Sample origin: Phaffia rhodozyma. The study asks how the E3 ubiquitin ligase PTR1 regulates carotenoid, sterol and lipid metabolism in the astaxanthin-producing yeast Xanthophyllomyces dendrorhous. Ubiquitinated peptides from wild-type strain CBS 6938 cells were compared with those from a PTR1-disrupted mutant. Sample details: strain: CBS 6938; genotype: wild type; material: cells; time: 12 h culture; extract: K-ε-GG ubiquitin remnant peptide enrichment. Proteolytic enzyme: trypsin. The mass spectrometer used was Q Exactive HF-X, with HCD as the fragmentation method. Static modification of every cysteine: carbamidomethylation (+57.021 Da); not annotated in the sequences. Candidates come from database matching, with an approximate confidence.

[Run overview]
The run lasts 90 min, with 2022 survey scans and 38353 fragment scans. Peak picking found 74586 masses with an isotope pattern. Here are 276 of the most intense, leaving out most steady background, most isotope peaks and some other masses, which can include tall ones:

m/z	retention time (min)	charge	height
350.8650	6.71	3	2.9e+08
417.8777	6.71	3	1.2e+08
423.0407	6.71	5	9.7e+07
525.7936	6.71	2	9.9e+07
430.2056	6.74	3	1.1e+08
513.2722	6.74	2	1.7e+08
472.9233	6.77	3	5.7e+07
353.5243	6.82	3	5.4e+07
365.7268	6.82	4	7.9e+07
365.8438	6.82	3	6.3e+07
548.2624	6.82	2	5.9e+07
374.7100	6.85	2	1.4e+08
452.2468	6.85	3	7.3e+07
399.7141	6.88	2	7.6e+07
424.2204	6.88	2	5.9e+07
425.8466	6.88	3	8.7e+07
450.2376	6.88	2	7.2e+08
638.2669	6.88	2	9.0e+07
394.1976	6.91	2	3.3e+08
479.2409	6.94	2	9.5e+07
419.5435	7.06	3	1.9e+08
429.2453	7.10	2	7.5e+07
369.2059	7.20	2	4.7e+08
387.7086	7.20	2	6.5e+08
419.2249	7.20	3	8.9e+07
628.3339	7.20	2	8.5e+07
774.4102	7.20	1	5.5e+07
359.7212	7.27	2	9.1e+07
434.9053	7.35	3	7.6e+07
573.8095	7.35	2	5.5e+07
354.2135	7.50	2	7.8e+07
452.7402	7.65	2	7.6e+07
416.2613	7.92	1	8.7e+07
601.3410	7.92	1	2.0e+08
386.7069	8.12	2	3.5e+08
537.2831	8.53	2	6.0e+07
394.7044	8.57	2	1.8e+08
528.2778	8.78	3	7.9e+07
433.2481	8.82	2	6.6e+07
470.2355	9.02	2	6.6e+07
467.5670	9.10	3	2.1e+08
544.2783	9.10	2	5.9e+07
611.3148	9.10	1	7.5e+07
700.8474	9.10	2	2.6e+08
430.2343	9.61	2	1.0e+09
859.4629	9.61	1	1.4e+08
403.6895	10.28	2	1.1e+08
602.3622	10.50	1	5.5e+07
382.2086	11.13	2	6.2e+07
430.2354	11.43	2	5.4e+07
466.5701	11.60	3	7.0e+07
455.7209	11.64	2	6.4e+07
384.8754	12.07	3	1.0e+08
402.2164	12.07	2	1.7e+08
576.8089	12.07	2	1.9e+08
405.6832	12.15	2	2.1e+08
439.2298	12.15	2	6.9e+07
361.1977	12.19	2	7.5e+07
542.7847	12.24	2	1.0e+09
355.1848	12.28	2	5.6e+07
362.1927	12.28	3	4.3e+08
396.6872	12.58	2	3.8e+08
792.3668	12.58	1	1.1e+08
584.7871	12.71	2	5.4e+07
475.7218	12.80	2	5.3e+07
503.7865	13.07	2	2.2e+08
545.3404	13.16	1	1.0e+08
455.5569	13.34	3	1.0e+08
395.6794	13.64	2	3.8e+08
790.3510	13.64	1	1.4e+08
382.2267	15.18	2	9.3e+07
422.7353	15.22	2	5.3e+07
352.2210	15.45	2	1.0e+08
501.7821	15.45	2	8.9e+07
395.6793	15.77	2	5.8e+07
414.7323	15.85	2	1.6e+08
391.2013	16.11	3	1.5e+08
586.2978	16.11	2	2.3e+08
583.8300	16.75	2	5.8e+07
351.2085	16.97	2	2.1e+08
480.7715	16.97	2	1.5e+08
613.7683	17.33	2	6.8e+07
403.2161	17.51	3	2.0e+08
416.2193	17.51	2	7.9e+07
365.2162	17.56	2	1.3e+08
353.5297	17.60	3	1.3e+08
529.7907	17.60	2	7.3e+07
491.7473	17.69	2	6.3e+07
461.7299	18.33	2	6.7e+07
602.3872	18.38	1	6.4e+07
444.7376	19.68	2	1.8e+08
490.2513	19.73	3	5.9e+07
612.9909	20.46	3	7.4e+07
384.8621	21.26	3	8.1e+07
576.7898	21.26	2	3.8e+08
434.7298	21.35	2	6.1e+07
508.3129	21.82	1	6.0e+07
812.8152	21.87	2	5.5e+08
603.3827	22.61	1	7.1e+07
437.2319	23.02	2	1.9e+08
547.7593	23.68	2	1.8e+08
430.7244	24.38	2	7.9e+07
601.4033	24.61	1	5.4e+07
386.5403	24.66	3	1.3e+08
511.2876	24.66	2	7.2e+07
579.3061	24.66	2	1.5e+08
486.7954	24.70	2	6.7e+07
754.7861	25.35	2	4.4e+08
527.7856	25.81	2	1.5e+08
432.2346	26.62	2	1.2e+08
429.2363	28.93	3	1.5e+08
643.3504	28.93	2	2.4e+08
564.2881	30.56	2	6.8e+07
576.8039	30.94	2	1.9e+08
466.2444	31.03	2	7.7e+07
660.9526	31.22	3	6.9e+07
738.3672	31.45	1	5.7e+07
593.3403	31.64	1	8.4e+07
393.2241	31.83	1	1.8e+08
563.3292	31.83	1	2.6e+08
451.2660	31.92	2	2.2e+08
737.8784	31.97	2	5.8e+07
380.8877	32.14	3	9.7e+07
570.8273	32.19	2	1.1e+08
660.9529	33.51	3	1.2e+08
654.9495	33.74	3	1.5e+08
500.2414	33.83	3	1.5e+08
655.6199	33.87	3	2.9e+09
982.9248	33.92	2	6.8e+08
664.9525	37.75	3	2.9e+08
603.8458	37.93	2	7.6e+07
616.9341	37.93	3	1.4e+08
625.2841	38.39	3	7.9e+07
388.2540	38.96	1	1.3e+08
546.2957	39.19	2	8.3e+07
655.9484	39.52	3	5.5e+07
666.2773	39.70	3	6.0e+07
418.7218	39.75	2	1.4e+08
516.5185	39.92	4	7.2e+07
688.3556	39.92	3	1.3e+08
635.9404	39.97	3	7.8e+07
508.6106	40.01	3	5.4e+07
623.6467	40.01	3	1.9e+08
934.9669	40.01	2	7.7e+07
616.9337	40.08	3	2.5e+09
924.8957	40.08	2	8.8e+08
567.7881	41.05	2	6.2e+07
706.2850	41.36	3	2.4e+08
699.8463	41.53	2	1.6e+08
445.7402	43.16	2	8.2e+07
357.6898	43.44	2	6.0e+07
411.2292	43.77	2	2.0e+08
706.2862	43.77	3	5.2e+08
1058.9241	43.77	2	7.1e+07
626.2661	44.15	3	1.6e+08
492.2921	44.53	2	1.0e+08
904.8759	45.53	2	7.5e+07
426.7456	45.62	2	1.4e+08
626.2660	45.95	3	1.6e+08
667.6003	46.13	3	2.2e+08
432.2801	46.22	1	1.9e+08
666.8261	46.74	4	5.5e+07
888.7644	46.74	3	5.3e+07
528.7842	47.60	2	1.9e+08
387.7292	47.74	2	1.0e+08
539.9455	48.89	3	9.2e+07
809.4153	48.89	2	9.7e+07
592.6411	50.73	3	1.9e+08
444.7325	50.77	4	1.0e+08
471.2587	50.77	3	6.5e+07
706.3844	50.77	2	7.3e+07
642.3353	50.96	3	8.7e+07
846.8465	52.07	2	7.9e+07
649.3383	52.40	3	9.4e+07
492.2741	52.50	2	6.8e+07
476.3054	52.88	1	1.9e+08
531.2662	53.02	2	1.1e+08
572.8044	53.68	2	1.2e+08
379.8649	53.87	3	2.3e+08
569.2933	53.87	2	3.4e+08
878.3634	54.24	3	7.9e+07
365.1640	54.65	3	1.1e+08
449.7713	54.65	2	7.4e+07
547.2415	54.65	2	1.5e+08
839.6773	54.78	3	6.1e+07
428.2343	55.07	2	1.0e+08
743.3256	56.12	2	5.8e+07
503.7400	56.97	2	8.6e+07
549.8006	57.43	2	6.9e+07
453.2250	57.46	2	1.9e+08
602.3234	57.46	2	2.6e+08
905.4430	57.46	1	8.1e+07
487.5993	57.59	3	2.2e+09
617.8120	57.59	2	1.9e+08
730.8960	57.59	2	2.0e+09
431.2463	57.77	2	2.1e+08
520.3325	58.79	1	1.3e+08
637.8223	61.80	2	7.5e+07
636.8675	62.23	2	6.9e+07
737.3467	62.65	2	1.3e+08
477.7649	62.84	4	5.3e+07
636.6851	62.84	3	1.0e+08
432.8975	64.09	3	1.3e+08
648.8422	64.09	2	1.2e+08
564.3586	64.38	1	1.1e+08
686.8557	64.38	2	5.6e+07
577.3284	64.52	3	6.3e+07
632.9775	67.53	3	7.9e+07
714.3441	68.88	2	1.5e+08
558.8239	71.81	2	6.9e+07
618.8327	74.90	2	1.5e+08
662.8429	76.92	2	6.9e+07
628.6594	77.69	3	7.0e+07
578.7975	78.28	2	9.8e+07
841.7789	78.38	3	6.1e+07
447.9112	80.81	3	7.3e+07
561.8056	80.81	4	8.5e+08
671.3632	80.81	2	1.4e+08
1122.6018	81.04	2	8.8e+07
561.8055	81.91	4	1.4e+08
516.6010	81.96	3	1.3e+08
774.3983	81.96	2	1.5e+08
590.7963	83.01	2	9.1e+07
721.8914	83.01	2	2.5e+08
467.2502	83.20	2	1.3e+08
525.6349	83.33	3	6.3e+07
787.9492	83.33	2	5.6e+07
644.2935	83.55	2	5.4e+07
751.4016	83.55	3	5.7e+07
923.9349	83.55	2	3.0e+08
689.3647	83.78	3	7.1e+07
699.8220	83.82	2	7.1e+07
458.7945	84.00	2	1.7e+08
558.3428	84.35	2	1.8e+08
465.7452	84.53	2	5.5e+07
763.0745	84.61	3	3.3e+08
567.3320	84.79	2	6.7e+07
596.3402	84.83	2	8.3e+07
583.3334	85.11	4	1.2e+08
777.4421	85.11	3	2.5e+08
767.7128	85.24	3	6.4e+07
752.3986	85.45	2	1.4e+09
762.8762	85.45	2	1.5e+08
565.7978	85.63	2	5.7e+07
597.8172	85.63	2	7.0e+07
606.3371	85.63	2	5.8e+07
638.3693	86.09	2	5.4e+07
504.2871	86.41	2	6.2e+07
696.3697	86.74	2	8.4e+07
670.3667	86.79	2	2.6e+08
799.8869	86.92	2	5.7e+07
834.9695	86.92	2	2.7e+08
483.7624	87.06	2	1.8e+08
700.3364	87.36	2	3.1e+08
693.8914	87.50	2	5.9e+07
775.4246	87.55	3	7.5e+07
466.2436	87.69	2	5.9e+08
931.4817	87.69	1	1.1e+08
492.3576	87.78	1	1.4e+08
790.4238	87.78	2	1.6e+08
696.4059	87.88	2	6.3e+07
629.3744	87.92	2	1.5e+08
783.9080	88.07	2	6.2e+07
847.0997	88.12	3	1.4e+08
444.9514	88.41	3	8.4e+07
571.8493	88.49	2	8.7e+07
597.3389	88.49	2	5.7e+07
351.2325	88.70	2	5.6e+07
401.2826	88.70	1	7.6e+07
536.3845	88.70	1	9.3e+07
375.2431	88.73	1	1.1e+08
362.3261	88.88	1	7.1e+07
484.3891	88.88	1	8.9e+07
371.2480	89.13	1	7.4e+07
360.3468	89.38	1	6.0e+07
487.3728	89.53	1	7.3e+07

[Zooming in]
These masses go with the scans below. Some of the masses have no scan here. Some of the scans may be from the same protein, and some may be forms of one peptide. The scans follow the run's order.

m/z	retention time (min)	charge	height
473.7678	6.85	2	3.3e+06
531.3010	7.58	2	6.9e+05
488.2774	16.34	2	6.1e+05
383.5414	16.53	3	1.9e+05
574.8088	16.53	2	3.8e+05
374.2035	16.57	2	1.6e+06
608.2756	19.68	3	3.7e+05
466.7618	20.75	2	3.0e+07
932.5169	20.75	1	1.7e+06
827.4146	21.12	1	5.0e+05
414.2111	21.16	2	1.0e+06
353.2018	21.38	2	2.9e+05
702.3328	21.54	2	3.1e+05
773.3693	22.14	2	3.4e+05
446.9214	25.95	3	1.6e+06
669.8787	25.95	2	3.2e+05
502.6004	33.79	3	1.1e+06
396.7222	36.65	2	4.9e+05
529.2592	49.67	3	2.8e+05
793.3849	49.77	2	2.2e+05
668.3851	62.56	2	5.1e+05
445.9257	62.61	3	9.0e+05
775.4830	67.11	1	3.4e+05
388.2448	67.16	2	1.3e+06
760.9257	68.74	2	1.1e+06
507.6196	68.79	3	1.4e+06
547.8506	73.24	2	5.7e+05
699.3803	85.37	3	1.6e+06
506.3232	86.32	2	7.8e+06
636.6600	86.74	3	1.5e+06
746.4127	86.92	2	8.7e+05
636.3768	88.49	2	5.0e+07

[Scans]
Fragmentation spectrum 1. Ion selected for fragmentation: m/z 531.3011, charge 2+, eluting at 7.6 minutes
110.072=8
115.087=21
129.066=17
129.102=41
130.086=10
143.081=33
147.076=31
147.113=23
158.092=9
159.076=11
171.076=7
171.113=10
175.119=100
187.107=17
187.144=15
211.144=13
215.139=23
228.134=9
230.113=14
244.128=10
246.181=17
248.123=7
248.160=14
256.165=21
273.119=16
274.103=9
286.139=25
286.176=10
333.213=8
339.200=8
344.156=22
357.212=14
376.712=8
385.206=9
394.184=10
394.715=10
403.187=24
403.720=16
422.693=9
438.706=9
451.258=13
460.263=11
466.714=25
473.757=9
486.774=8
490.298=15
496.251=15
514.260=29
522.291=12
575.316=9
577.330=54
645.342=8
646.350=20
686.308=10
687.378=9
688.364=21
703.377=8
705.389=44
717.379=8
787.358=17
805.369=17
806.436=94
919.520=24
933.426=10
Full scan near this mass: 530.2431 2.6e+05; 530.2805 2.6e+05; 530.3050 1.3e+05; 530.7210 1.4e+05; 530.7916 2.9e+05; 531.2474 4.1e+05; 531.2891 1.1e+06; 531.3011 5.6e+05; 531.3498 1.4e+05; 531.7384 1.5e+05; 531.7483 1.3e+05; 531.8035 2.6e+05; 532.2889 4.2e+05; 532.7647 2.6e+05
Annotated peaks: 115.087 [a2] | 129.102 [y1-H2O] | 130.086 [y1-NH3] | 143.081 [b2] | 147.113 [y1] | 187.144 [internal LT-CO] | 215.139 [internal LT] | 230.113 [internal TQ] | 248.160 [y2] | 256.165 [b3] | 286.176 [internal ALT] | 339.200 [b4-H2O] | 357.212 [b4] | 394.715 [y6-H2O++] | 403.720 [y6++] | 451.258 [y7-H2O++] | 460.263 [y7++] | 486.774 [y8-H2O++] | 490.298 [y3] | 522.291 [prec-H2O++] | 577.330 [y4] | 687.378 [y5-H2O] | 688.364 [y5-NH3] | 705.389 [y5] | 806.436 [y6] | 919.520 [y7]
Sequence: AALTQSK[GG]TK 99%
Source protein: Phospho-2-dehydro-3-deoxyheptonate aldolase (A0A0F7SXN0, Phaffia rhodozyma)

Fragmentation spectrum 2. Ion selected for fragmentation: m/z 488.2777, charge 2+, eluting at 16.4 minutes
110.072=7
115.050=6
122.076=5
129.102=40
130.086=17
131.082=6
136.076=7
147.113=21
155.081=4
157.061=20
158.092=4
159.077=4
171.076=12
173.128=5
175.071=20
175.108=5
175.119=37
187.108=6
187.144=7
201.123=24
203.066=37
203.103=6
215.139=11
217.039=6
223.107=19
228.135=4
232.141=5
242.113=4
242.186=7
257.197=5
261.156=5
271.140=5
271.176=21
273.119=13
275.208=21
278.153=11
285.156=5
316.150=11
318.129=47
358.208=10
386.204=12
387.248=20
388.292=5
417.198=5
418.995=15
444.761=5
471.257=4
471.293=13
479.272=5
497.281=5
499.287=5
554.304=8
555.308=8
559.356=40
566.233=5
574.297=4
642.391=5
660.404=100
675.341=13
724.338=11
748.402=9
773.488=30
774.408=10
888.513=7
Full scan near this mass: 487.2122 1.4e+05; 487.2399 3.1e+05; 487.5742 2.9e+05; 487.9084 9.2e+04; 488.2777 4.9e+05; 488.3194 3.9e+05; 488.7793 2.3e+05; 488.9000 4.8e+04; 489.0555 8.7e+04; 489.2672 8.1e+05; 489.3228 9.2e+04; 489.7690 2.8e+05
Annotated peaks: 129.102 [y1-H2O] | 130.086 [y1-NH3] | 131.082 [internal TG-CO] | 147.113 [y1] | 159.077 [internal TG] | 175.071 [a2] | 187.144 [internal IT-CO] | 203.066 [b2] | 215.139 [internal IT] | 228.135 [internal NI] | 242.186 [internal IK] | 257.197 [y2-H2O] | 273.119 [internal TGN] | 275.208 [y2] | 285.156 [internal GNI] | 316.150 [b3] | 386.204 [internal ITGN] | 387.248 [y7++] | 388.292 [y3] | 417.198 [b4] | 444.761 [y8++] | 479.272 [prec-H2O++] | 559.356 [y5] | 642.391 [y6-H2O] | 660.404 [y6] | 773.488 [y7] | 888.513 [y8]
Sequence: SDITGNIKK 99%
Source protein: Probable het-c2 protein (A0A0F7SK21, Phaffia rhodozyma)

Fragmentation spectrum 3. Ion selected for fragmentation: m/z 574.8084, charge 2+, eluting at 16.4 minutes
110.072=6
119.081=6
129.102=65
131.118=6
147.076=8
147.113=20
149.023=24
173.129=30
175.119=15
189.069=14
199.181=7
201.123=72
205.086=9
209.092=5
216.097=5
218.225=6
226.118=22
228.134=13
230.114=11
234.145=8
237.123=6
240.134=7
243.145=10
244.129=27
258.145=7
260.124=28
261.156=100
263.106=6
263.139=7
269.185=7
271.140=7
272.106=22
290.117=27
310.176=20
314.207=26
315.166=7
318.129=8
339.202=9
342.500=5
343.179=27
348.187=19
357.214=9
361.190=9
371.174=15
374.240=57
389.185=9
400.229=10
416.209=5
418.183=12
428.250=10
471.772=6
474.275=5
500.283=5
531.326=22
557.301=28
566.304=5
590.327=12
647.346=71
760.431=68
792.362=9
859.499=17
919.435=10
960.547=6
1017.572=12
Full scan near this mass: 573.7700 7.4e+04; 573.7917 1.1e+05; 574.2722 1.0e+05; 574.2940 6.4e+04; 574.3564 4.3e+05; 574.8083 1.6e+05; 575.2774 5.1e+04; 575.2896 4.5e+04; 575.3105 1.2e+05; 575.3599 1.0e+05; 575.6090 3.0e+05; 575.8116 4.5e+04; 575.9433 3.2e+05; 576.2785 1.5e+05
Annotated peaks: 129.102 [y1-H2O] | 147.113 [y1] | 189.069 [b2] | 234.145 [y2] | 240.134 [internal GTV-H2O] | 258.145 [internal GTV] | 272.106 [b3-H2O] | 290.117 [b3] | 314.207 [internal TVI] | 348.187 [y4] | 361.190 [a4] | 371.174 [b4-H2O] | 389.185 [b4] | 471.772 [y9-H2O++] | 500.283 [y10-H2O++] | 590.327 [y5] | 647.346 [y6] | 760.431 [y7] | 859.499 [y8] | 960.547 [y9] | 1017.572 [y10]
Sequence: MGTVIGK[GG]GGSK 98%
Source protein: PolyC-binding proteins alphaCP-1 and related KH domain proteins (A0A0F7SRG1, Phaffia rhodozyma)

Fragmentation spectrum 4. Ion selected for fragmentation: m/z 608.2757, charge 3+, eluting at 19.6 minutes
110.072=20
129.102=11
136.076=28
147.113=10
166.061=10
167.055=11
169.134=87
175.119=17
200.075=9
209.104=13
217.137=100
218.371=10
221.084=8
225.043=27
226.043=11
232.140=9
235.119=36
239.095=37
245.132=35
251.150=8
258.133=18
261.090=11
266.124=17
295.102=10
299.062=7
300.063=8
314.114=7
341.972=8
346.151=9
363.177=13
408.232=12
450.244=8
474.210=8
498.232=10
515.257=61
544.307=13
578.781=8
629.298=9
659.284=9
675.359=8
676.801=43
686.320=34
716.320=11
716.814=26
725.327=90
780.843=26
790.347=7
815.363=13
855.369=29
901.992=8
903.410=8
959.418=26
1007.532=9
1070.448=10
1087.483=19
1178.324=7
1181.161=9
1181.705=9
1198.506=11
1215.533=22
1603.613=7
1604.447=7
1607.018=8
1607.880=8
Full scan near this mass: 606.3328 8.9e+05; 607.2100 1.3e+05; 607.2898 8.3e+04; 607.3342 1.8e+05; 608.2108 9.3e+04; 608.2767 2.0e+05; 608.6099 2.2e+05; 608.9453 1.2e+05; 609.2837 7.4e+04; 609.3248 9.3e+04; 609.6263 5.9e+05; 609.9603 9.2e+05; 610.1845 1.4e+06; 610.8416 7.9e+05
Annotated peaks: 110.072 [immonium H] | 175.119 [y1] | 217.137 [a2] | 235.119 [internal PH] | 245.132 [b2] | 258.133 [y4++] | 261.090 [internal ME] | 266.124 [internal HQ] | 363.177 [internal PHQ] | 498.232 [y4-NH3] | 515.257 [y4] | 629.298 [y5] | 676.801 [y12++] | 686.320 [y6] | 716.320 [y13-H2O++] | 716.814 [y13-NH3++] | 725.327 [y13++] | 780.843 [y14-H2O++] | 815.363 [y7] | 855.369 [y15++] | 903.410 [b8-H2O] | 959.418 [y9] | 1070.448 [y10-NH3] | 1087.483 [y10] | 1198.506 [y11-NH3] | 1215.533 [y11]
Sequence: IMEPHQQGSEGNPNER 99%
Source protein: PolyC-binding proteins alphaCP-1 and related KH domain proteins (A0A0F7SRG1, Phaffia rhodozyma)

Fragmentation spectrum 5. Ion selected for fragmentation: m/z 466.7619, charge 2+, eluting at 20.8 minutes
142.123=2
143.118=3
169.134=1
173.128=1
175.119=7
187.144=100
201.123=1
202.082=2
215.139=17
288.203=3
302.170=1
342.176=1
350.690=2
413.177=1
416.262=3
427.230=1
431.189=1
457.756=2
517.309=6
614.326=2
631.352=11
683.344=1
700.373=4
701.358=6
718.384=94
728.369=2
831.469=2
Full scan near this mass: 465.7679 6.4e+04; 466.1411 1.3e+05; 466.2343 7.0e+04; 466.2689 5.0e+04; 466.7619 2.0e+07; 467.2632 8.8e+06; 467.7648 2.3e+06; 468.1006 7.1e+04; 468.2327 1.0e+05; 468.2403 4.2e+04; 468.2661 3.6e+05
Annotated peaks: 173.128 [internal LS-CO] | 175.119 [y1] | 187.144 [a2] | 201.123 [internal LS] | 202.082 [internal SN] | 215.139 [b2] | 288.203 [y2] | 302.170 [b3] | 350.690 [y6-H2O++] | 416.262 [y3] | 431.189 [internal SNTQ] | 457.756 [prec-H2O++] | 517.309 [y4] | 614.326 [y5-NH3] | 631.352 [y5] | 700.373 [y6-H2O] | 701.358 [y6-NH3] | 718.384 [y6] | 831.469 [y7]
Sequence: TLSNTQIR 99%
Source protein: PolyC-binding proteins alphaCP-1 and related KH domain proteins (A0A0F7SRG1, Phaffia rhodozyma)

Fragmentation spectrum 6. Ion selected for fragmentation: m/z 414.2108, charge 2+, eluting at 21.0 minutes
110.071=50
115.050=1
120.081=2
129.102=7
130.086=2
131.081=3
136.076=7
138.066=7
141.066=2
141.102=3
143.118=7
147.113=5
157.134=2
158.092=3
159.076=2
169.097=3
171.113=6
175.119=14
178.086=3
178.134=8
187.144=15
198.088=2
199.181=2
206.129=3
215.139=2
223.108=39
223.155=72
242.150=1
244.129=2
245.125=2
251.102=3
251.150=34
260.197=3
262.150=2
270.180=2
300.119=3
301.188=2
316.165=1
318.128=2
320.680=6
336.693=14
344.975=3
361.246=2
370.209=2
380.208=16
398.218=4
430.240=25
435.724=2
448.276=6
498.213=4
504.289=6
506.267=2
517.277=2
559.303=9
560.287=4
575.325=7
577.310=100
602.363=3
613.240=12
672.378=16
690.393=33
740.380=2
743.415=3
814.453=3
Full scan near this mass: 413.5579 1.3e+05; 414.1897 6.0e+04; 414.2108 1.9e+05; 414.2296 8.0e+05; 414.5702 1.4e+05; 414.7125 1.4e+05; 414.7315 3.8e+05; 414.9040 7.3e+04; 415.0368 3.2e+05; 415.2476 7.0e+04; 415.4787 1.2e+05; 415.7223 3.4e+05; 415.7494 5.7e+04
Annotated peaks: 129.102 [y1-H2O] | 130.086 [y1-NH3] | 136.076 [immonium Y] | 147.113 [y1] | 223.108 [a2] | 251.102 [b2] | 260.197 [y2] | 300.119 [internal EST-H2O] | 318.128 [internal EST] | 361.246 [y3] | 448.276 [y4] | 559.303 [y5-H2O] | 560.287 [y5-NH3] | 740.380 [y6]
Sequence: SYESTLK 99%
Source protein: Probable het-c2 protein (A0A0F7SK21, Phaffia rhodozyma)
Likely co-fragmented peptide: HIFPASR (2+), giving 175.119 [y1] | 251.150 [b2] | 262.150 [y2] | 398.218 [b3] | 430.240 [y4] | 577.310 [y5] | 690.393 [y6]

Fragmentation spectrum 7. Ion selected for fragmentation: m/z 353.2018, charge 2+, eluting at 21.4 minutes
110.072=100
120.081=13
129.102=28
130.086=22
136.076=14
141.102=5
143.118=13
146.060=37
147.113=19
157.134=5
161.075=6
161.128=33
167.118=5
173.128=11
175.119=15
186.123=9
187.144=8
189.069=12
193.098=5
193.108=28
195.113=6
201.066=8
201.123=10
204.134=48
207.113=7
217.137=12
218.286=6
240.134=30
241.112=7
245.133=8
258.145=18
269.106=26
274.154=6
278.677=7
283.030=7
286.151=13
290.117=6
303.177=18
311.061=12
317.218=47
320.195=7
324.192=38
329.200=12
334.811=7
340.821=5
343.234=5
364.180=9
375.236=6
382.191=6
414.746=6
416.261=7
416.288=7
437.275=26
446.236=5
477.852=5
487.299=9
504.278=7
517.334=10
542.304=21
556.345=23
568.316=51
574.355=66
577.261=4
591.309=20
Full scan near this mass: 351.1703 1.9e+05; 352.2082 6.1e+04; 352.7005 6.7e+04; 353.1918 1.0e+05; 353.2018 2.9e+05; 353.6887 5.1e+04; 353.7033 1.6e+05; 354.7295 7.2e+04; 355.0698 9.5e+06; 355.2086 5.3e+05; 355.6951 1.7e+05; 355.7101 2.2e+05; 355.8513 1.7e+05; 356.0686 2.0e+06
Against scan 3, the neutral mass is about 443.21 Da lighter. The peaks in common include that scan's b2, b3 and y1. Moved by the same mass: that scan's y6 to 204.134 (y2 here), y7 to 317.218 (y3 here), y8 to 416.288 (y4 here), y9 to 517.334 (y5 here), y10 to 574.355 (y6 here).
Annotated peaks: 129.102 [y1-H2O] | 130.086 [y1-NH3] | 147.113 [y1] | 161.075 [a2] | 186.123 [y2-H2O] | 189.069 [b2] | 204.134 [y2] | 240.134 [internal GTV-H2O] | 258.145 [internal GTV] | 278.677 [y6-H2O++] | 290.117 [b3] | 317.218 [y3] | 416.288 [y4] | 517.334 [y5] | 556.345 [y6-H2O] | 574.355 [y6]
Sequence: MGTVIGK 99%
Source protein: PolyC-binding proteins alphaCP-1 and related KH domain proteins (A0A0F7SRG1, Phaffia rhodozyma)

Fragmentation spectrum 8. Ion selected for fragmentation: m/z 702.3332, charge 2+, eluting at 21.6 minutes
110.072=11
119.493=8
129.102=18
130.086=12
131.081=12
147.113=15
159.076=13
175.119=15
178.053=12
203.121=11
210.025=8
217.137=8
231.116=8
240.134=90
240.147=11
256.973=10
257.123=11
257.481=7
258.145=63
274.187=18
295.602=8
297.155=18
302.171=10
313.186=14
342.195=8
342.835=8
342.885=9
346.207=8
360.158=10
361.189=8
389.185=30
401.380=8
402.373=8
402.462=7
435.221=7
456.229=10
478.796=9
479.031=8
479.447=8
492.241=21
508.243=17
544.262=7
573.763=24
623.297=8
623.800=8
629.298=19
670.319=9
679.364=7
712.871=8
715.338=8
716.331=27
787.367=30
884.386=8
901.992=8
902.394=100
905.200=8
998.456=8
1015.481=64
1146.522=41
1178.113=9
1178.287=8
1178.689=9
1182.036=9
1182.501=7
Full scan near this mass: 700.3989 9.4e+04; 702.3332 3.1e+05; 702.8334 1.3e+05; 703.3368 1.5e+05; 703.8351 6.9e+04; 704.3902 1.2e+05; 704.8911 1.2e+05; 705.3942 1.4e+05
Annotated peaks: 110.072 [immonium H] | 129.102 [y1-H2O] | 130.086 [y1-NH3] | 131.081 [a2] | 147.113 [y1] | 159.076 [b2] | 203.121 [internal VM-CO] | 231.116 [internal VM] | 240.134 [b3-H2O] | 258.145 [b3] | 360.158 [internal MID] | 361.189 [a4] | 389.185 [b4] | 435.221 [y4] | 492.241 [y5] | 508.243 [y10++] | 573.763 [y11++] | 623.297 [y12++] | 623.800 [y12++ 13C] | 629.298 [y6] | 670.319 [b7-H2O] | 716.331 [y7] | 787.367 [y8] | 884.386 [y9-H2O] | 902.394 [y9] | 998.456 [y10-NH3] | 1015.481 [y10] | 1146.522 [y11]
Sequence: ASVMIDASHGNSSK 99%
Source protein: Phospho-2-dehydro-3-deoxyheptonate aldolase (A0A0F7SXN0, Phaffia rhodozyma)

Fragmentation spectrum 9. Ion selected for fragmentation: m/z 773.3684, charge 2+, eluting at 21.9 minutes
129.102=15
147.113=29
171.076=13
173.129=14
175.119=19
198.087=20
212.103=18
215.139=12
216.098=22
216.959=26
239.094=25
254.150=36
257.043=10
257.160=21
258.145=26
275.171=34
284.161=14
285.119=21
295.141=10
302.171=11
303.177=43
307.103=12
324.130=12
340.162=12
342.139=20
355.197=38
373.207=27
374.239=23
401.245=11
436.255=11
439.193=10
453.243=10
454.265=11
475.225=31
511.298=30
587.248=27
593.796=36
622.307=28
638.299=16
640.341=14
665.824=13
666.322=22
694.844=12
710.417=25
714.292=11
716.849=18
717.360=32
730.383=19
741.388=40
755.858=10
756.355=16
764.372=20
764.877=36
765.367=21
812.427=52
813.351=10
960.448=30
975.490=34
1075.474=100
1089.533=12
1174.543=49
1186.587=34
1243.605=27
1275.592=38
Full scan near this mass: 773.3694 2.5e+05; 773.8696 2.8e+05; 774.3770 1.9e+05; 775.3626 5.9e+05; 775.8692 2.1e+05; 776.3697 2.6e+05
Annotated peaks: 129.102 [y1-H2O] | 147.113 [y1] | 198.087 [b3-H2O] | 216.098 [b3] | 257.160 [y2-H2O] | 258.145 [y2-NH3] | 275.171 [y2] | 285.119 [b4-H2O] | 342.139 [b5-H2O] | 374.239 [y3] | 439.193 [b6-H2O] | 511.298 [y4] | 593.796 [y10++] | 622.307 [y11++] | 640.341 [y5] | 665.824 [y12++] | 741.388 [y6] | 812.427 [y7] | 975.490 [y8] | 1089.533 [y9] | 1186.587 [y10] | 1243.605 [y11]
Sequence: GGTSGPNYATEHVQK 99%
Source protein: Phospho-2-dehydro-3-deoxyheptonate aldolase (A0A0F7SXN0, Phaffia rhodozyma)

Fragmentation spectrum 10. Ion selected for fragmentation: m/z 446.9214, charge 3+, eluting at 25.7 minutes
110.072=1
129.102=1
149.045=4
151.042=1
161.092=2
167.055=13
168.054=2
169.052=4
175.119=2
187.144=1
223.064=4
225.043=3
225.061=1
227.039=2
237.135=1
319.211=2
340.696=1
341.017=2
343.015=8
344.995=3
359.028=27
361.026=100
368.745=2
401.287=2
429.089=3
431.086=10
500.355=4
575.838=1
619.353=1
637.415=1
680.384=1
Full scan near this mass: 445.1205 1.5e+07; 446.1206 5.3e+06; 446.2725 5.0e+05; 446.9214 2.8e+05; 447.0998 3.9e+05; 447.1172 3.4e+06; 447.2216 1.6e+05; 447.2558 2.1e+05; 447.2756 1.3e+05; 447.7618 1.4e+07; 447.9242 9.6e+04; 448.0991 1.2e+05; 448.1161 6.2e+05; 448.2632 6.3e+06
Annotated peaks: 110.072 [immonium H] | 161.092 [a2] | 175.119 [y1] | 319.211 [y5++] | 368.745 [y6++] | 401.287 [y3] | 500.355 [y4] | 575.838 [y10++] | 619.353 [y11++] | 637.415 [y5]
Sequence: TSGNKDVHVILR 90%
Source protein: Phospho-2-dehydro-3-deoxyheptonate aldolase (A0A0F7SXN0, Phaffia rhodozyma)

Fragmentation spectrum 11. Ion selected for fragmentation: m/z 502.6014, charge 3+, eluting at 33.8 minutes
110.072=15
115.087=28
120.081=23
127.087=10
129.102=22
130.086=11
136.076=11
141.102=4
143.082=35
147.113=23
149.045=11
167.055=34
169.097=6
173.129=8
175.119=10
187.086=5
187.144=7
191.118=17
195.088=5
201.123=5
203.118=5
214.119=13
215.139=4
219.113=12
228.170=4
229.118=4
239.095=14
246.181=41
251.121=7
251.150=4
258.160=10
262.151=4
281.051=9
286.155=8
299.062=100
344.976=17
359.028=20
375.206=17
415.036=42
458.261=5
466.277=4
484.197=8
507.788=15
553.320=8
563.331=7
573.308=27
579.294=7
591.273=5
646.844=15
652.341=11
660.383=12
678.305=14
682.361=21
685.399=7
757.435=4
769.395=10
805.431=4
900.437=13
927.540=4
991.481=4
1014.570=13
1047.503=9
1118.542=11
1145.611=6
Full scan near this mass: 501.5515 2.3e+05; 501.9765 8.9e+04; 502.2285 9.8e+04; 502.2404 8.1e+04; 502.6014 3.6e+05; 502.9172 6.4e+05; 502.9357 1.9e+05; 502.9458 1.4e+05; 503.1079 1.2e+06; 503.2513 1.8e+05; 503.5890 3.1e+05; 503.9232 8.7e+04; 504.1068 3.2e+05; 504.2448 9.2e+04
Annotated peaks: 115.087 [a2] | 120.081 [immonium F] | 129.102 [y1-H2O] | 130.086 [y1-NH3] | 143.082 [b2] | 147.113 [y1] | 214.119 [b3] | 228.170 [y2-H2O] | 246.181 [y2] | 458.261 [y4] | 507.788 [y8++] | 646.844 [y10++] | 682.361 [y11++] | 685.399 [y6] | 927.540 [y7] | 1014.570 [y8] | 1145.611 [y9]
Sequence: AAAFMSK[GG]ARPDVK 99%
Source protein: Phospho-2-dehydro-3-deoxyheptonate aldolase (A0A0F7SXN0, Phaffia rhodozyma)

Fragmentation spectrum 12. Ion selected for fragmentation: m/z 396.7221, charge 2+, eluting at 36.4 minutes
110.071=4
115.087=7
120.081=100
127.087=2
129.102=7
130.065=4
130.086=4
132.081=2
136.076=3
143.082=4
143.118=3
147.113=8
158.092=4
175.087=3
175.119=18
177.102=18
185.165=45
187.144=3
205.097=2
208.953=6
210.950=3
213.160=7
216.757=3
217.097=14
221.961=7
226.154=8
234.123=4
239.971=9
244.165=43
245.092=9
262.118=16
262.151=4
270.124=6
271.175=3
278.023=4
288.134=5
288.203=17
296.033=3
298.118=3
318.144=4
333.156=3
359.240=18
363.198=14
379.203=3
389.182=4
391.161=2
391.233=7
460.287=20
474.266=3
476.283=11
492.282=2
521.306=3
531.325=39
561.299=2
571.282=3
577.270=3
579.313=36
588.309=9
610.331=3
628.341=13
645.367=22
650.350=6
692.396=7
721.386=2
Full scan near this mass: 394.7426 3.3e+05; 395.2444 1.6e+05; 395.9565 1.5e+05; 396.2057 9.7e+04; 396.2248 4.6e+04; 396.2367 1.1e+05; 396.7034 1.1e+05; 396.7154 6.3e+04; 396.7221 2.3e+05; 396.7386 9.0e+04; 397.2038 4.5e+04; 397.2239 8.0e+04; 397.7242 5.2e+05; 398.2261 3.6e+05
Annotated peaks: 120.081 [immonium F] | 158.092 [y1-NH3] | 175.119 [y1] | 234.123 [a2] | 245.092 [b2-NH3] | 262.118 [b2] | 271.175 [y2-NH3] | 288.203 [y2] | 333.156 [b3] | 359.240 [y3] | 460.287 [y4] | 531.325 [y5] | 628.341 [y6-NH3] | 645.367 [y6]
Sequence: FNATALR 99%
Source protein: Probable het-c2 protein (A0A0F7SK21, Phaffia rhodozyma)
Likely co-fragmented peptide: VISTFPK (2+), giving 147.113 [y1] | 213.160 [b2] | 244.165 [y2] | 391.233 [y3] | 492.282 [y4] | 579.313 [y5] | 692.396 [y6]

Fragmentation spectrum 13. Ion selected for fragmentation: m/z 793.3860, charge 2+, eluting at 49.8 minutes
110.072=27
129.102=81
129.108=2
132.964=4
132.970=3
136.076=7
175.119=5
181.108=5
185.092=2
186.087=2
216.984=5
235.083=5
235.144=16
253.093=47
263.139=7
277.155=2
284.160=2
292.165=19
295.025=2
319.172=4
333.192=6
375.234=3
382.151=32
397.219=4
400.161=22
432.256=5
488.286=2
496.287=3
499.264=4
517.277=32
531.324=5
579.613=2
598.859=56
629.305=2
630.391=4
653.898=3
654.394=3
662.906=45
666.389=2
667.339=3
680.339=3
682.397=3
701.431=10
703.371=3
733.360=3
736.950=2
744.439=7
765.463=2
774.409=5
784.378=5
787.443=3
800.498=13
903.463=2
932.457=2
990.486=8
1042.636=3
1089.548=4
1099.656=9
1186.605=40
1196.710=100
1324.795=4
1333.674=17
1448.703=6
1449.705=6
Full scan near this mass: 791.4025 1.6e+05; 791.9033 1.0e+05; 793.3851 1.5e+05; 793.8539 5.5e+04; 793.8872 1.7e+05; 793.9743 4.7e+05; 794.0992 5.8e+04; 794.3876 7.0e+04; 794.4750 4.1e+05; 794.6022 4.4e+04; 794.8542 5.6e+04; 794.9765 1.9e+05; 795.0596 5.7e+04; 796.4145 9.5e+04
Annotated peaks: 110.072 [immonium H] | 175.119 [y1] | 235.083 [b2-H2O] | 253.093 [b2] | 284.160 [internal PVS] | 375.234 [y3] | 382.151 [b3-H2O] | 400.161 [b3] | 667.339 [y12++] | 703.371 [y6] | 774.409 [y7] | 784.378 [prec-H2O++] | 990.486 [y9] | 1089.548 [y10] | 1186.605 [y11] | 1333.674 [y12] | 1448.703 [y13] | 1449.705 [y13 13C]
Sequence: HDFPVSEAAQETVR 99%
Source protein: Phospho-2-dehydro-3-deoxyheptonate aldolase (A0A0F7SXN0, Phaffia rhodozyma)

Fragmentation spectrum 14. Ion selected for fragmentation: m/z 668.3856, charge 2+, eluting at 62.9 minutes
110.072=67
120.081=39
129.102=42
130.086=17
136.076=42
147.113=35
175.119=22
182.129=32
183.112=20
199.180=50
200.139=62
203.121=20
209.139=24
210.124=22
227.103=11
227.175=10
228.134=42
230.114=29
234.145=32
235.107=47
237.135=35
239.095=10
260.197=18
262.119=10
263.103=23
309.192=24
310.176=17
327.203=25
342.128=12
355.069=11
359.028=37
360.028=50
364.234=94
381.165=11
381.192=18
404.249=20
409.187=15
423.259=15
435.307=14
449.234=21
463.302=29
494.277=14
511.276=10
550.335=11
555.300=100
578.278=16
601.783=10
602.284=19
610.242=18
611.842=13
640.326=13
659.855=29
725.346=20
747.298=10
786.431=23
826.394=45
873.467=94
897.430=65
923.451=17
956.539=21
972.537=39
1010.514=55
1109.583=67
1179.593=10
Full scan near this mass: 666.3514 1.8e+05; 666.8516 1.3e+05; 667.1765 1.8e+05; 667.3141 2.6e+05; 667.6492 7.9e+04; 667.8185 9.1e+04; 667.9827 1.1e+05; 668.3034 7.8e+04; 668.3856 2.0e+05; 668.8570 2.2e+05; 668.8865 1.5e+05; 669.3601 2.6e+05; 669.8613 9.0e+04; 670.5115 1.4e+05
Annotated peaks: 110.072 [immonium H] | 129.102 [y1-H2O] | 130.086 [y1-NH3] | 147.113 [y1] | 199.180 [a2] | 227.175 [b2] | 234.145 [y2] | 364.234 [b3] | 404.249 [y4] | 435.307 [a4] | 463.302 [b4] | 550.335 [b5] | 555.300 [y11++] | 611.842 [y12++] | 786.431 [y8] | 873.467 [y9] | 972.537 [y10]
Sequence: ILHVSGPLDAVSK 99%
Source protein: PolyC-binding proteins alphaCP-1 and related KH domain proteins (A0A0F7SRG1, Phaffia rhodozyma)
Likely co-fragmented peptide: QVVLATFESSQK (2+), giving 228.134 [b2] | 327.203 [b3] | 449.234 [y4] | 578.278 [y5] | 725.346 [y6] | 826.394 [y7] | 897.430 [y8] | 1010.514 [y9] | 1109.583 [y10]

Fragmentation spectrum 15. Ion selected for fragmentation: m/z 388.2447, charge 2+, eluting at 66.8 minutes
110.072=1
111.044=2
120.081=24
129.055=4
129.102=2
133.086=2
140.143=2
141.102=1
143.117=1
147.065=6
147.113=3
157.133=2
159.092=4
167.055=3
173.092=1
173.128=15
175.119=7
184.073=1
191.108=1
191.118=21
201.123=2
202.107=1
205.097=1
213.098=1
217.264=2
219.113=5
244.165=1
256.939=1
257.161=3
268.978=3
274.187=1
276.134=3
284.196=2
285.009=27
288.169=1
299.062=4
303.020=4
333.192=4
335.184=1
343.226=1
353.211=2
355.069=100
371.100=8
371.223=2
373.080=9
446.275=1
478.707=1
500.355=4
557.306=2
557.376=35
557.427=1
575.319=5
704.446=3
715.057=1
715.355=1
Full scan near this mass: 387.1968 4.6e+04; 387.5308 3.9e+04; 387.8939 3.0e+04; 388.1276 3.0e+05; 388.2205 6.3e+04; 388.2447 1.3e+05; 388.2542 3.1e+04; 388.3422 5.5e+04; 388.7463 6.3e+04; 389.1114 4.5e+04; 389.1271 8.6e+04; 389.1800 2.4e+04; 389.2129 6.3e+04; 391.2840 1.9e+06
Annotated peaks: 120.081 [immonium F] | 175.119 [y1] | 191.118 [a2] | 219.113 [b2] | 257.161 [y2-NH3] | 274.187 [y2] | 276.134 [b3] | 284.196 [internal GLI] | 500.355 [y4] | 557.376 [y5] | 704.446 [y6]
Sequence: AFGLIVR 98%
Source protein: PolyC-binding proteins alphaCP-1 and related KH domain proteins (A0A0F7SRG1, Phaffia rhodozyma)

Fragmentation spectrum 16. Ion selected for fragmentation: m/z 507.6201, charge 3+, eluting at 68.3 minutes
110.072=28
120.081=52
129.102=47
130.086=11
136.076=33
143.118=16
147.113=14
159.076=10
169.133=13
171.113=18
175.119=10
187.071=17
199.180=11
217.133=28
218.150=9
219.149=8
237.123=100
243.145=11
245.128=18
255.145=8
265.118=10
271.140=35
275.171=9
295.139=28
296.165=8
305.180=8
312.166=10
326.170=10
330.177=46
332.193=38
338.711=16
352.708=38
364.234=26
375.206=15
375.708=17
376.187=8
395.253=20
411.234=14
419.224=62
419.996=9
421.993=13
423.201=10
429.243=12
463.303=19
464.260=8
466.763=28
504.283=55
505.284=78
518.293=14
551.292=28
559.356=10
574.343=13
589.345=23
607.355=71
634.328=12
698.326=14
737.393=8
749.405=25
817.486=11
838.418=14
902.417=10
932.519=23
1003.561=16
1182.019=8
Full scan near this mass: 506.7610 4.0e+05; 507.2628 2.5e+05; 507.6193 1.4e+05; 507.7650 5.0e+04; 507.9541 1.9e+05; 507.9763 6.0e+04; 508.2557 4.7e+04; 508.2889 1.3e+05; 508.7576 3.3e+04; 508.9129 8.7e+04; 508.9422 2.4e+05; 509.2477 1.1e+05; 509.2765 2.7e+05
Relative to scan 14, this peptide measures about 185.08 Da heavier. The peaks in common include that scan's b3 and b4. Moved by the same mass: that scan's y1 to 332.193 (y2 here), y2 to 419.224 (y3 here).
Annotated peaks: 110.072 [immonium H] | 199.180 [a2] | 326.170 [internal PLD] | 332.193 [y2] | 352.708 [b7++] | 364.234 [b3] | 411.234 [internal VSK[GG]-H2O] | 419.224 [y3] | 429.243 [internal VSK[GG]] | 463.303 [b4] | 466.763 [b9++] | 518.293 [y4] | 589.345 [b6-H2O] | 607.355 [b6] | 817.486 [b8] | 932.519 [b9] | 1003.561 [b10]
Sequence: ILHVSGPLDAVSK[GG]A 99%
Source protein: PolyC-binding proteins alphaCP-1 and related KH domain proteins (A0A0F7SRG1, Phaffia rhodozyma)

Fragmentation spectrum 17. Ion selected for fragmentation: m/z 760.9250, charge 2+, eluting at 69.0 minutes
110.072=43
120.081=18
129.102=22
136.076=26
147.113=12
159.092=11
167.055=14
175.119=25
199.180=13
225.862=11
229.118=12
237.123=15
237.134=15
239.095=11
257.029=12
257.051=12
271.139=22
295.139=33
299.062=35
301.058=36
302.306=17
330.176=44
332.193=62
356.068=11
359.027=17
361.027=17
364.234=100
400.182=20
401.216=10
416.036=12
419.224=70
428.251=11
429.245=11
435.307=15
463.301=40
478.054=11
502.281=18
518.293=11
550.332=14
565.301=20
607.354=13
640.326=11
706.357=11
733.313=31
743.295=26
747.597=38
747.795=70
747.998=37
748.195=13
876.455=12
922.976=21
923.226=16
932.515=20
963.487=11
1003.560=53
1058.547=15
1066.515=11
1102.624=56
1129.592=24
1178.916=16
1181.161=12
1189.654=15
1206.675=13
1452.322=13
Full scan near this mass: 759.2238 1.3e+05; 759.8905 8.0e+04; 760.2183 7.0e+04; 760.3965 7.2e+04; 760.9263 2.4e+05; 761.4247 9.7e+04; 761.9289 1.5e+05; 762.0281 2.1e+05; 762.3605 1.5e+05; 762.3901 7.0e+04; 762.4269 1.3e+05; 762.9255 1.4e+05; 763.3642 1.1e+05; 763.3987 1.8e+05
The same neutral mass as scan 16, at another charge. The peaks in common include that scan's b3, b4, b6, b9, b10, y2, y3 and y4.
Annotated peaks: 110.072 [immonium H] | 199.180 [a2] | 332.193 [y2] | 364.234 [b3] | 401.216 [y3-H2O] | 419.224 [y3] | 429.245 [internal VSK[GG]] | 435.307 [a4] | 463.301 [b4] | 502.281 [b10++] | 518.293 [y4] | 550.332 [b5] | 607.354 [b6] | 932.515 [b9] | 1003.560 [b10] | 1058.547 [y10] | 1102.624 [b11] | 1189.654 [b12]
Sequence: ILHVSGPLDAVSK[GG]A 99%
Source protein: PolyC-binding proteins alphaCP-1 and related KH domain proteins (A0A0F7SRG1, Phaffia rhodozyma)

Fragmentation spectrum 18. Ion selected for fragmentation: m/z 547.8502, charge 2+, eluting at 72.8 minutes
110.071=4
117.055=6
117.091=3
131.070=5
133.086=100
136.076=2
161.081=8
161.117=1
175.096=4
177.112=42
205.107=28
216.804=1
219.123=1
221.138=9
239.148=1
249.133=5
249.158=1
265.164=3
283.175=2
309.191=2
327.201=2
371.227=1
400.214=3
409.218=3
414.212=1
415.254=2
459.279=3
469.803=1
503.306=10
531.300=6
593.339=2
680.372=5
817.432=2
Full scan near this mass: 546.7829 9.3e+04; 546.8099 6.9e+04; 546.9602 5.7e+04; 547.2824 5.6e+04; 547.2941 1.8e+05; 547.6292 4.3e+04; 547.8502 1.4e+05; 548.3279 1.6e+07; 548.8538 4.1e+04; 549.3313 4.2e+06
Annotated peaks: no ion series assigned
Sequence: not identified

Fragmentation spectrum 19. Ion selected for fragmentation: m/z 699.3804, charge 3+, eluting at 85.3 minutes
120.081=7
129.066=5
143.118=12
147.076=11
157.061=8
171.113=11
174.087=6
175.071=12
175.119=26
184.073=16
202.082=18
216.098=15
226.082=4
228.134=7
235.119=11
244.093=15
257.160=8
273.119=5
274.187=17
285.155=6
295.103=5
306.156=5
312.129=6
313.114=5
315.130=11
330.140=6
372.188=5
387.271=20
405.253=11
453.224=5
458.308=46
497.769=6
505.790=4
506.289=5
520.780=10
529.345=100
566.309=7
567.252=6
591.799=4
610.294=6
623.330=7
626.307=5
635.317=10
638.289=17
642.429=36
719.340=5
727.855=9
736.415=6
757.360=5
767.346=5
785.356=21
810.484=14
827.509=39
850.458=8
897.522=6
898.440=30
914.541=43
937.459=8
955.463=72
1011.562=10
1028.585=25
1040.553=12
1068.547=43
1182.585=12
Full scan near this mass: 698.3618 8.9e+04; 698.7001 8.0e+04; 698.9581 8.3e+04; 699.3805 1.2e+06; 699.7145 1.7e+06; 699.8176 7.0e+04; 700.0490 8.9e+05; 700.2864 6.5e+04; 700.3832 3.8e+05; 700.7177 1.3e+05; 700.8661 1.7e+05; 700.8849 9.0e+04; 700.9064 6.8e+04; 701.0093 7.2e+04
Annotated peaks: 120.081 [immonium F] | 143.118 [internal LG-CO] | 147.076 [a2] | 157.061 [b2-H2O] | 171.113 [internal LG] | 174.087 [internal NS-CO] | 175.071 [b2] | 175.119 [y1] | 184.073 [internal NS-H2O] | 202.082 [internal NS] | 216.098 [internal SQ] | 228.134 [internal IN] | 235.119 [internal PH] | 244.093 [b3-H2O] | 257.160 [y2-NH3] | 273.119 [internal SQG] | 274.187 [y2] | 285.155 [internal GIN] | 306.156 [internal APH] | 312.129 [internal NSQ-H2O] | 315.130 [b4-H2O] | 330.140 [internal NSQ] | 372.188 [internal GINS] | 387.271 [y3] | 453.224 [internal PHAF] | 458.308 [y4] | 505.790 [y10-H2O++] | 506.289 [y10-H2O++ 13C] | 529.345 [y5] | 566.309 [internal PHAFL] | 567.252 [b6] | 591.799 [b12++] | 610.294 [a7] | 623.330 [internal PHAFLG] | 626.307 [b13-H2O++] | 635.317 [b13++] | 638.289 [b7] | 642.429 [y6] | 719.340 [b15-NH3++] | 727.855 [b15++] | 757.360 [a8] | 767.346 [b8-H2O] | 785.356 [b8] | 810.484 [y8-NH3] | 827.509 [y8] | 897.522 [y9-NH3] | 898.440 [b9] | 914.541 [y9] | 937.459 [b10-H2O] | 955.463 [b10] | 1011.562 [y10-NH3] | 1028.585 [y10] | 1040.553 [a11] | 1068.547 [b11] | 1182.585 [b12]
Sequence: SSSAPHAFLGINSQGLAAIVR 99%
Source protein: Phospho-2-dehydro-3-deoxyheptonate aldolase (A0A0F7SXN0, Phaffia rhodozyma)

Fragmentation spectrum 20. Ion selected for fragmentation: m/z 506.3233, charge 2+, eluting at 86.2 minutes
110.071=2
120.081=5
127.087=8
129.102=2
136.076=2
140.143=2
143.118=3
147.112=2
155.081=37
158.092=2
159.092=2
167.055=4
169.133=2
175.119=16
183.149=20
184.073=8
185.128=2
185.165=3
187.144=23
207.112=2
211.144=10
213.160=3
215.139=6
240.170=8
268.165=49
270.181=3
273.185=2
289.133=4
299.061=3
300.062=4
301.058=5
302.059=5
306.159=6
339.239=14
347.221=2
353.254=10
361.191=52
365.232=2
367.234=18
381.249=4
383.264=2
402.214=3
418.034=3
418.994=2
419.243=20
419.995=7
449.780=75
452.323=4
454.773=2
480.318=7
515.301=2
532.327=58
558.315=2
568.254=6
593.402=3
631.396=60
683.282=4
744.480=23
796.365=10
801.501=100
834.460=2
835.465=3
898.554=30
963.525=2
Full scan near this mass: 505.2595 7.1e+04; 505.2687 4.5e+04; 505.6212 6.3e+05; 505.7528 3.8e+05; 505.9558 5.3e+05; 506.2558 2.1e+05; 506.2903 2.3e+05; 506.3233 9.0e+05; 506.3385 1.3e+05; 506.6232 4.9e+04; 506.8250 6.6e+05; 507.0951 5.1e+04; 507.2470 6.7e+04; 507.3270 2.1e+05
Annotated peaks: 127.087 [internal PG-CO] | 155.081 [internal PG] | 158.092 [y1-NH3] | 175.119 [y1] | 183.149 [a2] | 185.165 [internal LV-CO] | 211.144 [b2] | 213.160 [internal LV] | 240.170 [a3] | 268.165 [b3] | 270.181 [internal GLV] | 289.133 [y2-NH3] | 306.159 [y2] | 353.254 [a4] | 367.234 [internal PGLV] | 381.249 [b4] | 383.264 [internal GLVI] | 402.214 [y3-NH3] | 419.243 [y3] | 449.780 [y8++] | 452.323 [a5] | 480.318 [b5] | 515.301 [y4-NH3] | 532.327 [y4] | 593.402 [b6] | 631.396 [y5] | 744.480 [y6] | 801.501 [y7] | 898.554 [y8]
Sequence: LPGLVIIMR 99%
Source protein: Phospho-2-dehydro-3-deoxyheptonate aldolase (A0A0F7SXN0, Phaffia rhodozyma)

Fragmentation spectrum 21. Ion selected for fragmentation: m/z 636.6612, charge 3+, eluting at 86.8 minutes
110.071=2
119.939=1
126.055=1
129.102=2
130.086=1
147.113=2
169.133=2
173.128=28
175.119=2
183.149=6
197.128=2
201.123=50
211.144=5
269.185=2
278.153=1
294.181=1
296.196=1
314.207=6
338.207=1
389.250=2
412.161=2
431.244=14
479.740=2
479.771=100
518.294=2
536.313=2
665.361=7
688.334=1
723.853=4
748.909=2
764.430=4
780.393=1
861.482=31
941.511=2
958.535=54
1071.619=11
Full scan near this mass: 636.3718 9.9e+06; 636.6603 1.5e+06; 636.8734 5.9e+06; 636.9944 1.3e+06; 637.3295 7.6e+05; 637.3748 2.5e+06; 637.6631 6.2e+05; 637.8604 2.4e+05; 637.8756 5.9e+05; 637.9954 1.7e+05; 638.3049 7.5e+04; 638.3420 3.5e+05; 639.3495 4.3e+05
Annotated peaks: 110.071 [immonium H] | 129.102 [y1-H2O] | 130.086 [y1-NH3] | 147.113 [y1] | 278.153 [y2] | 412.161 [b3] | 688.334 [b11++] | 723.853 [b12++] | 748.909 [y13++] | 780.393 [b13++]
Sequence: [Gln->pyro-Glu]-QYHSMFVRPVFALAMK 90%
Source protein: Probable het-c2 protein (A0A0F7SK21, Phaffia rhodozyma)
Likely co-fragmented peptide: TVLPPVFETLR (2+), giving 175.119 [y1] | 201.123 [b2] | 314.207 [b3] | 389.250 [y3] | 518.294 [y4] | 665.361 [y5] | 764.430 [y6] | 861.482 [y7] | 958.535 [y8] | 1071.619 [y9]

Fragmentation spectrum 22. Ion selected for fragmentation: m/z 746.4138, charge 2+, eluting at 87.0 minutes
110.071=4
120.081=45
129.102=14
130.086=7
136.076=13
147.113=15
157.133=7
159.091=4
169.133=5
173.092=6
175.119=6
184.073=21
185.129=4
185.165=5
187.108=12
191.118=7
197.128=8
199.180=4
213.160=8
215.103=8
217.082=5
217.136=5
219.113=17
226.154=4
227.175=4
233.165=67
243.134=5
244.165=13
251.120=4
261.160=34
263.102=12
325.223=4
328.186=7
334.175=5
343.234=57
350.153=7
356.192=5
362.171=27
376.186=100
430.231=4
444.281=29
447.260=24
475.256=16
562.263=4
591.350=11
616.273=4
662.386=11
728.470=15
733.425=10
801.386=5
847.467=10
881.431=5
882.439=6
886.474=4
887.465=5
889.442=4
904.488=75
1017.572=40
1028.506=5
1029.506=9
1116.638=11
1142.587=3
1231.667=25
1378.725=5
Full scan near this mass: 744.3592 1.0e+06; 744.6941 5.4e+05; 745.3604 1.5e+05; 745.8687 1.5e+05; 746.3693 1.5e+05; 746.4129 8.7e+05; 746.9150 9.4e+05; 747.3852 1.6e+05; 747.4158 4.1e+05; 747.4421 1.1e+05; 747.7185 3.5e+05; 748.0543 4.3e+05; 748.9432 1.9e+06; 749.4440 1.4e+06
Annotated peaks: 120.081 [immonium F] | 129.102 [y1-H2O] | 130.086 [y1-NH3] | 147.113 [y1] | 169.133 [internal PV-CO] | 185.165 [internal VL-CO] | 187.108 [internal DV-CO] | 191.118 [internal AF-CO] | 197.128 [internal PV] | 213.160 [internal VL] | 215.103 [internal DV] | 219.113 [internal AF] | 233.165 [a2] | 261.160 [b2] | 263.102 [internal FD] | 325.223 [y3-H2O] | 328.186 [internal DVL] | 343.234 [y3] | 356.192 [internal LGNA] | 362.171 [internal FDV] | 376.186 [b3] | 444.281 [y4] | 447.260 [a4] | 475.256 [b4] | 591.350 [y5] | 662.386 [y6] | 733.425 [y7] | 847.467 [y8] | 886.474 [y9-H2O] | 887.465 [y9-NH3] | 904.488 [y9] | 1017.572 [y10] | 1116.638 [y11] | 1231.667 [y12] | 1378.725 [y13]
Sequence: IFDVLGNAAFTPVK 99%
Source protein: Probable het-c2 protein (A0A0F7SK21, Phaffia rhodozyma)

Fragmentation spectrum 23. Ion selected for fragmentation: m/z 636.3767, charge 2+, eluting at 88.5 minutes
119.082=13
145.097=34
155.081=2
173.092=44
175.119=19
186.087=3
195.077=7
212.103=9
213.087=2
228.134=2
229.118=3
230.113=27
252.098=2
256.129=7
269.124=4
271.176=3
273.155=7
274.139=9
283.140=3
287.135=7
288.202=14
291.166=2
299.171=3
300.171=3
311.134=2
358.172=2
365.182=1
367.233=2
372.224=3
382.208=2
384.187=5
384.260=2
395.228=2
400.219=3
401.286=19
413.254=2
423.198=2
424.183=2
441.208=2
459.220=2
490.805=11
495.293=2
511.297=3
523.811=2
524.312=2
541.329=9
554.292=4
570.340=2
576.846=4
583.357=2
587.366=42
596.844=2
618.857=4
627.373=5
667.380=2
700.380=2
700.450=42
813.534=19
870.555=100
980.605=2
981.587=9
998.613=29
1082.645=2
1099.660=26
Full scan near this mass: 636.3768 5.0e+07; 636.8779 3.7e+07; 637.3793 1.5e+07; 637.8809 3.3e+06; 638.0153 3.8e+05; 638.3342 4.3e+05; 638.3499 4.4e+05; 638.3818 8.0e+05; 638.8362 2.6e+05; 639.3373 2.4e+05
Annotated peaks: 145.097 [a2] | 155.081 [b2-H2O] | 173.092 [b2] | 175.119 [y1] | 186.087 [internal QG] | 212.103 [internal TQ-H2O] | 230.113 [internal TQ] | 256.129 [b3-H2O] | 269.124 [internal TQG-H2O] | 271.176 [y2-NH3] | 274.139 [b3] | 287.135 [internal TQG] | 288.202 [y2] | 299.171 [internal QGL] | 300.171 [internal LW] | 358.172 [internal ATQG] | 384.187 [b4-H2O] | 384.260 [y3-NH3] | 400.219 [internal TQGL] | 401.286 [y3] | 413.254 [internal LLW] | 441.208 [b5-H2O] | 459.220 [b5] | 541.329 [y9-H2O++] | 554.292 [b6-H2O] | 570.340 [y4-NH3] | 576.846 [y10-H2O++] | 587.366 [y4] | 627.373 [prec-H2O++] | 667.380 [b7-H2O] | 700.450 [y5] | 813.534 [y6] | 870.555 [y7] | 981.587 [y8-NH3] | 998.613 [y8] | 1099.660 [y9]
Sequence: TATQGLLWLIR 99%
Source protein: Probable het-c2 protein (A0A0F7SK21, Phaffia rhodozyma)

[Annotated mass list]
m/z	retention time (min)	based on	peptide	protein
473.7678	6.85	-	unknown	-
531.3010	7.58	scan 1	AALTQSK[GG]TK	Phospho-2-dehydro-3-deoxyheptonate aldolase (A0A0F7SXN0)
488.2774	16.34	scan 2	SDITGNIKK	Probable het-c2 protein (A0A0F7SK21)
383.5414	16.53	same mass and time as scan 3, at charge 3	MGTVIGK[GG]GGSK	PolyC-binding proteins alphaCP-1 and related KH domain proteins (A0A0F7SRG1)
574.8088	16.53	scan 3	MGTVIGK[GG]GGSK	PolyC-binding proteins alphaCP-1 and related KH domain proteins (A0A0F7SRG1)
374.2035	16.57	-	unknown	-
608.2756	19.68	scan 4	IMEPHQQGSEGNPNER	PolyC-binding proteins alphaCP-1 and related KH domain proteins (A0A0F7SRG1)
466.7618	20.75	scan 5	TLSNTQIR	PolyC-binding proteins alphaCP-1 and related KH domain proteins (A0A0F7SRG1)
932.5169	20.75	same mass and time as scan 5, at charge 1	TLSNTQIR	PolyC-binding proteins alphaCP-1 and related KH domain proteins (A0A0F7SRG1)
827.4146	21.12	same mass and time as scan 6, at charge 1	SYESTLK	Probable het-c2 protein (A0A0F7SK21)
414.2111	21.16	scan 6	SYESTLK	Probable het-c2 protein (A0A0F7SK21)
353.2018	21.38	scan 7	MGTVIGK	PolyC-binding proteins alphaCP-1 and related KH domain proteins (A0A0F7SRG1)
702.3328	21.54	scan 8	ASVMIDASHGNSSK	Phospho-2-dehydro-3-deoxyheptonate aldolase (A0A0F7SXN0)
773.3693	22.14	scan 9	GGTSGPNYATEHVQK	Phospho-2-dehydro-3-deoxyheptonate aldolase (A0A0F7SXN0)
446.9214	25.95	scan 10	TSGNKDVHVILR	Phospho-2-dehydro-3-deoxyheptonate aldolase (A0A0F7SXN0)
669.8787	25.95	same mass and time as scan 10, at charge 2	TSGNKDVHVILR	Phospho-2-dehydro-3-deoxyheptonate aldolase (A0A0F7SXN0)
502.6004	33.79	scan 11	AAAFMSK[GG]ARPDVK	Phospho-2-dehydro-3-deoxyheptonate aldolase (A0A0F7SXN0)
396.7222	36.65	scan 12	FNATALR	Probable het-c2 protein (A0A0F7SK21)
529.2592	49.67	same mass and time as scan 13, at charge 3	HDFPVSEAAQETVR	Phospho-2-dehydro-3-deoxyheptonate aldolase (A0A0F7SXN0)
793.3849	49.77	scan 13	HDFPVSEAAQETVR	Phospho-2-dehydro-3-deoxyheptonate aldolase (A0A0F7SXN0)
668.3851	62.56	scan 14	ILHVSGPLDAVSK	PolyC-binding proteins alphaCP-1 and related KH domain proteins (A0A0F7SRG1)
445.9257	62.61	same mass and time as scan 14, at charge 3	ILHVSGPLDAVSK	PolyC-binding proteins alphaCP-1 and related KH domain proteins (A0A0F7SRG1)
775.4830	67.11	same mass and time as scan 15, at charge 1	AFGLIVR	PolyC-binding proteins alphaCP-1 and related KH domain proteins (A0A0F7SRG1)
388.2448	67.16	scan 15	AFGLIVR	PolyC-binding proteins alphaCP-1 and related KH domain proteins (A0A0F7SRG1)
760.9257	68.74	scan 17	ILHVSGPLDAVSK[GG]A	PolyC-binding proteins alphaCP-1 and related KH domain proteins (A0A0F7SRG1)
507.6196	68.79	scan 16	ILHVSGPLDAVSK[GG]A	PolyC-binding proteins alphaCP-1 and related KH domain proteins (A0A0F7SRG1)
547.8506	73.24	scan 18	unknown	-
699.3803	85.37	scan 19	SSSAPHAFLGINSQGLAAIVR	Phospho-2-dehydro-3-deoxyheptonate aldolase (A0A0F7SXN0)
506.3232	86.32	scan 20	LPGLVIIMR	Phospho-2-dehydro-3-deoxyheptonate aldolase (A0A0F7SXN0)
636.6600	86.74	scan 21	[Gln->pyro-Glu]-QYHSMFVRPVFALAMK	Probable het-c2 protein (A0A0F7SK21)
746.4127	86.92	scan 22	IFDVLGNAAFTPVK	Probable het-c2 protein (A0A0F7SK21)
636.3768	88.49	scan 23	TATQGLLWLIR	Probable het-c2 protein (A0A0F7SK21)

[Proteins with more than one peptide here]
- Scans 1, 8, 9, 10, 11, 13, 19 and 20: 8 peptides of Phospho-2-dehydro-3-deoxyheptonate aldolase (A0A0F7SXN0, Phaffia rhodozyma). These scans cover residues 27-40, 86-94, 199-273 and 349-357 of its 360 residues.
- Scans 2, 6, 12, 21, 22 and 23: 6 peptides of Probable het-c2 protein (A0A0F7SK21, Phaffia rhodozyma). These scans cover residues 38-60, 91-101, 105-111 and 128-150 of its 200 residues.
- Scans 3, 4, 5, 7, 14, 15, 16 and 17: 7 peptides of PolyC-binding proteins alphaCP-1 and related KH domain proteins (A0A0F7SRG1, Phaffia rhodozyma). These scans cover residues 164-183, 212-222 and 348-371 of its 402 residues.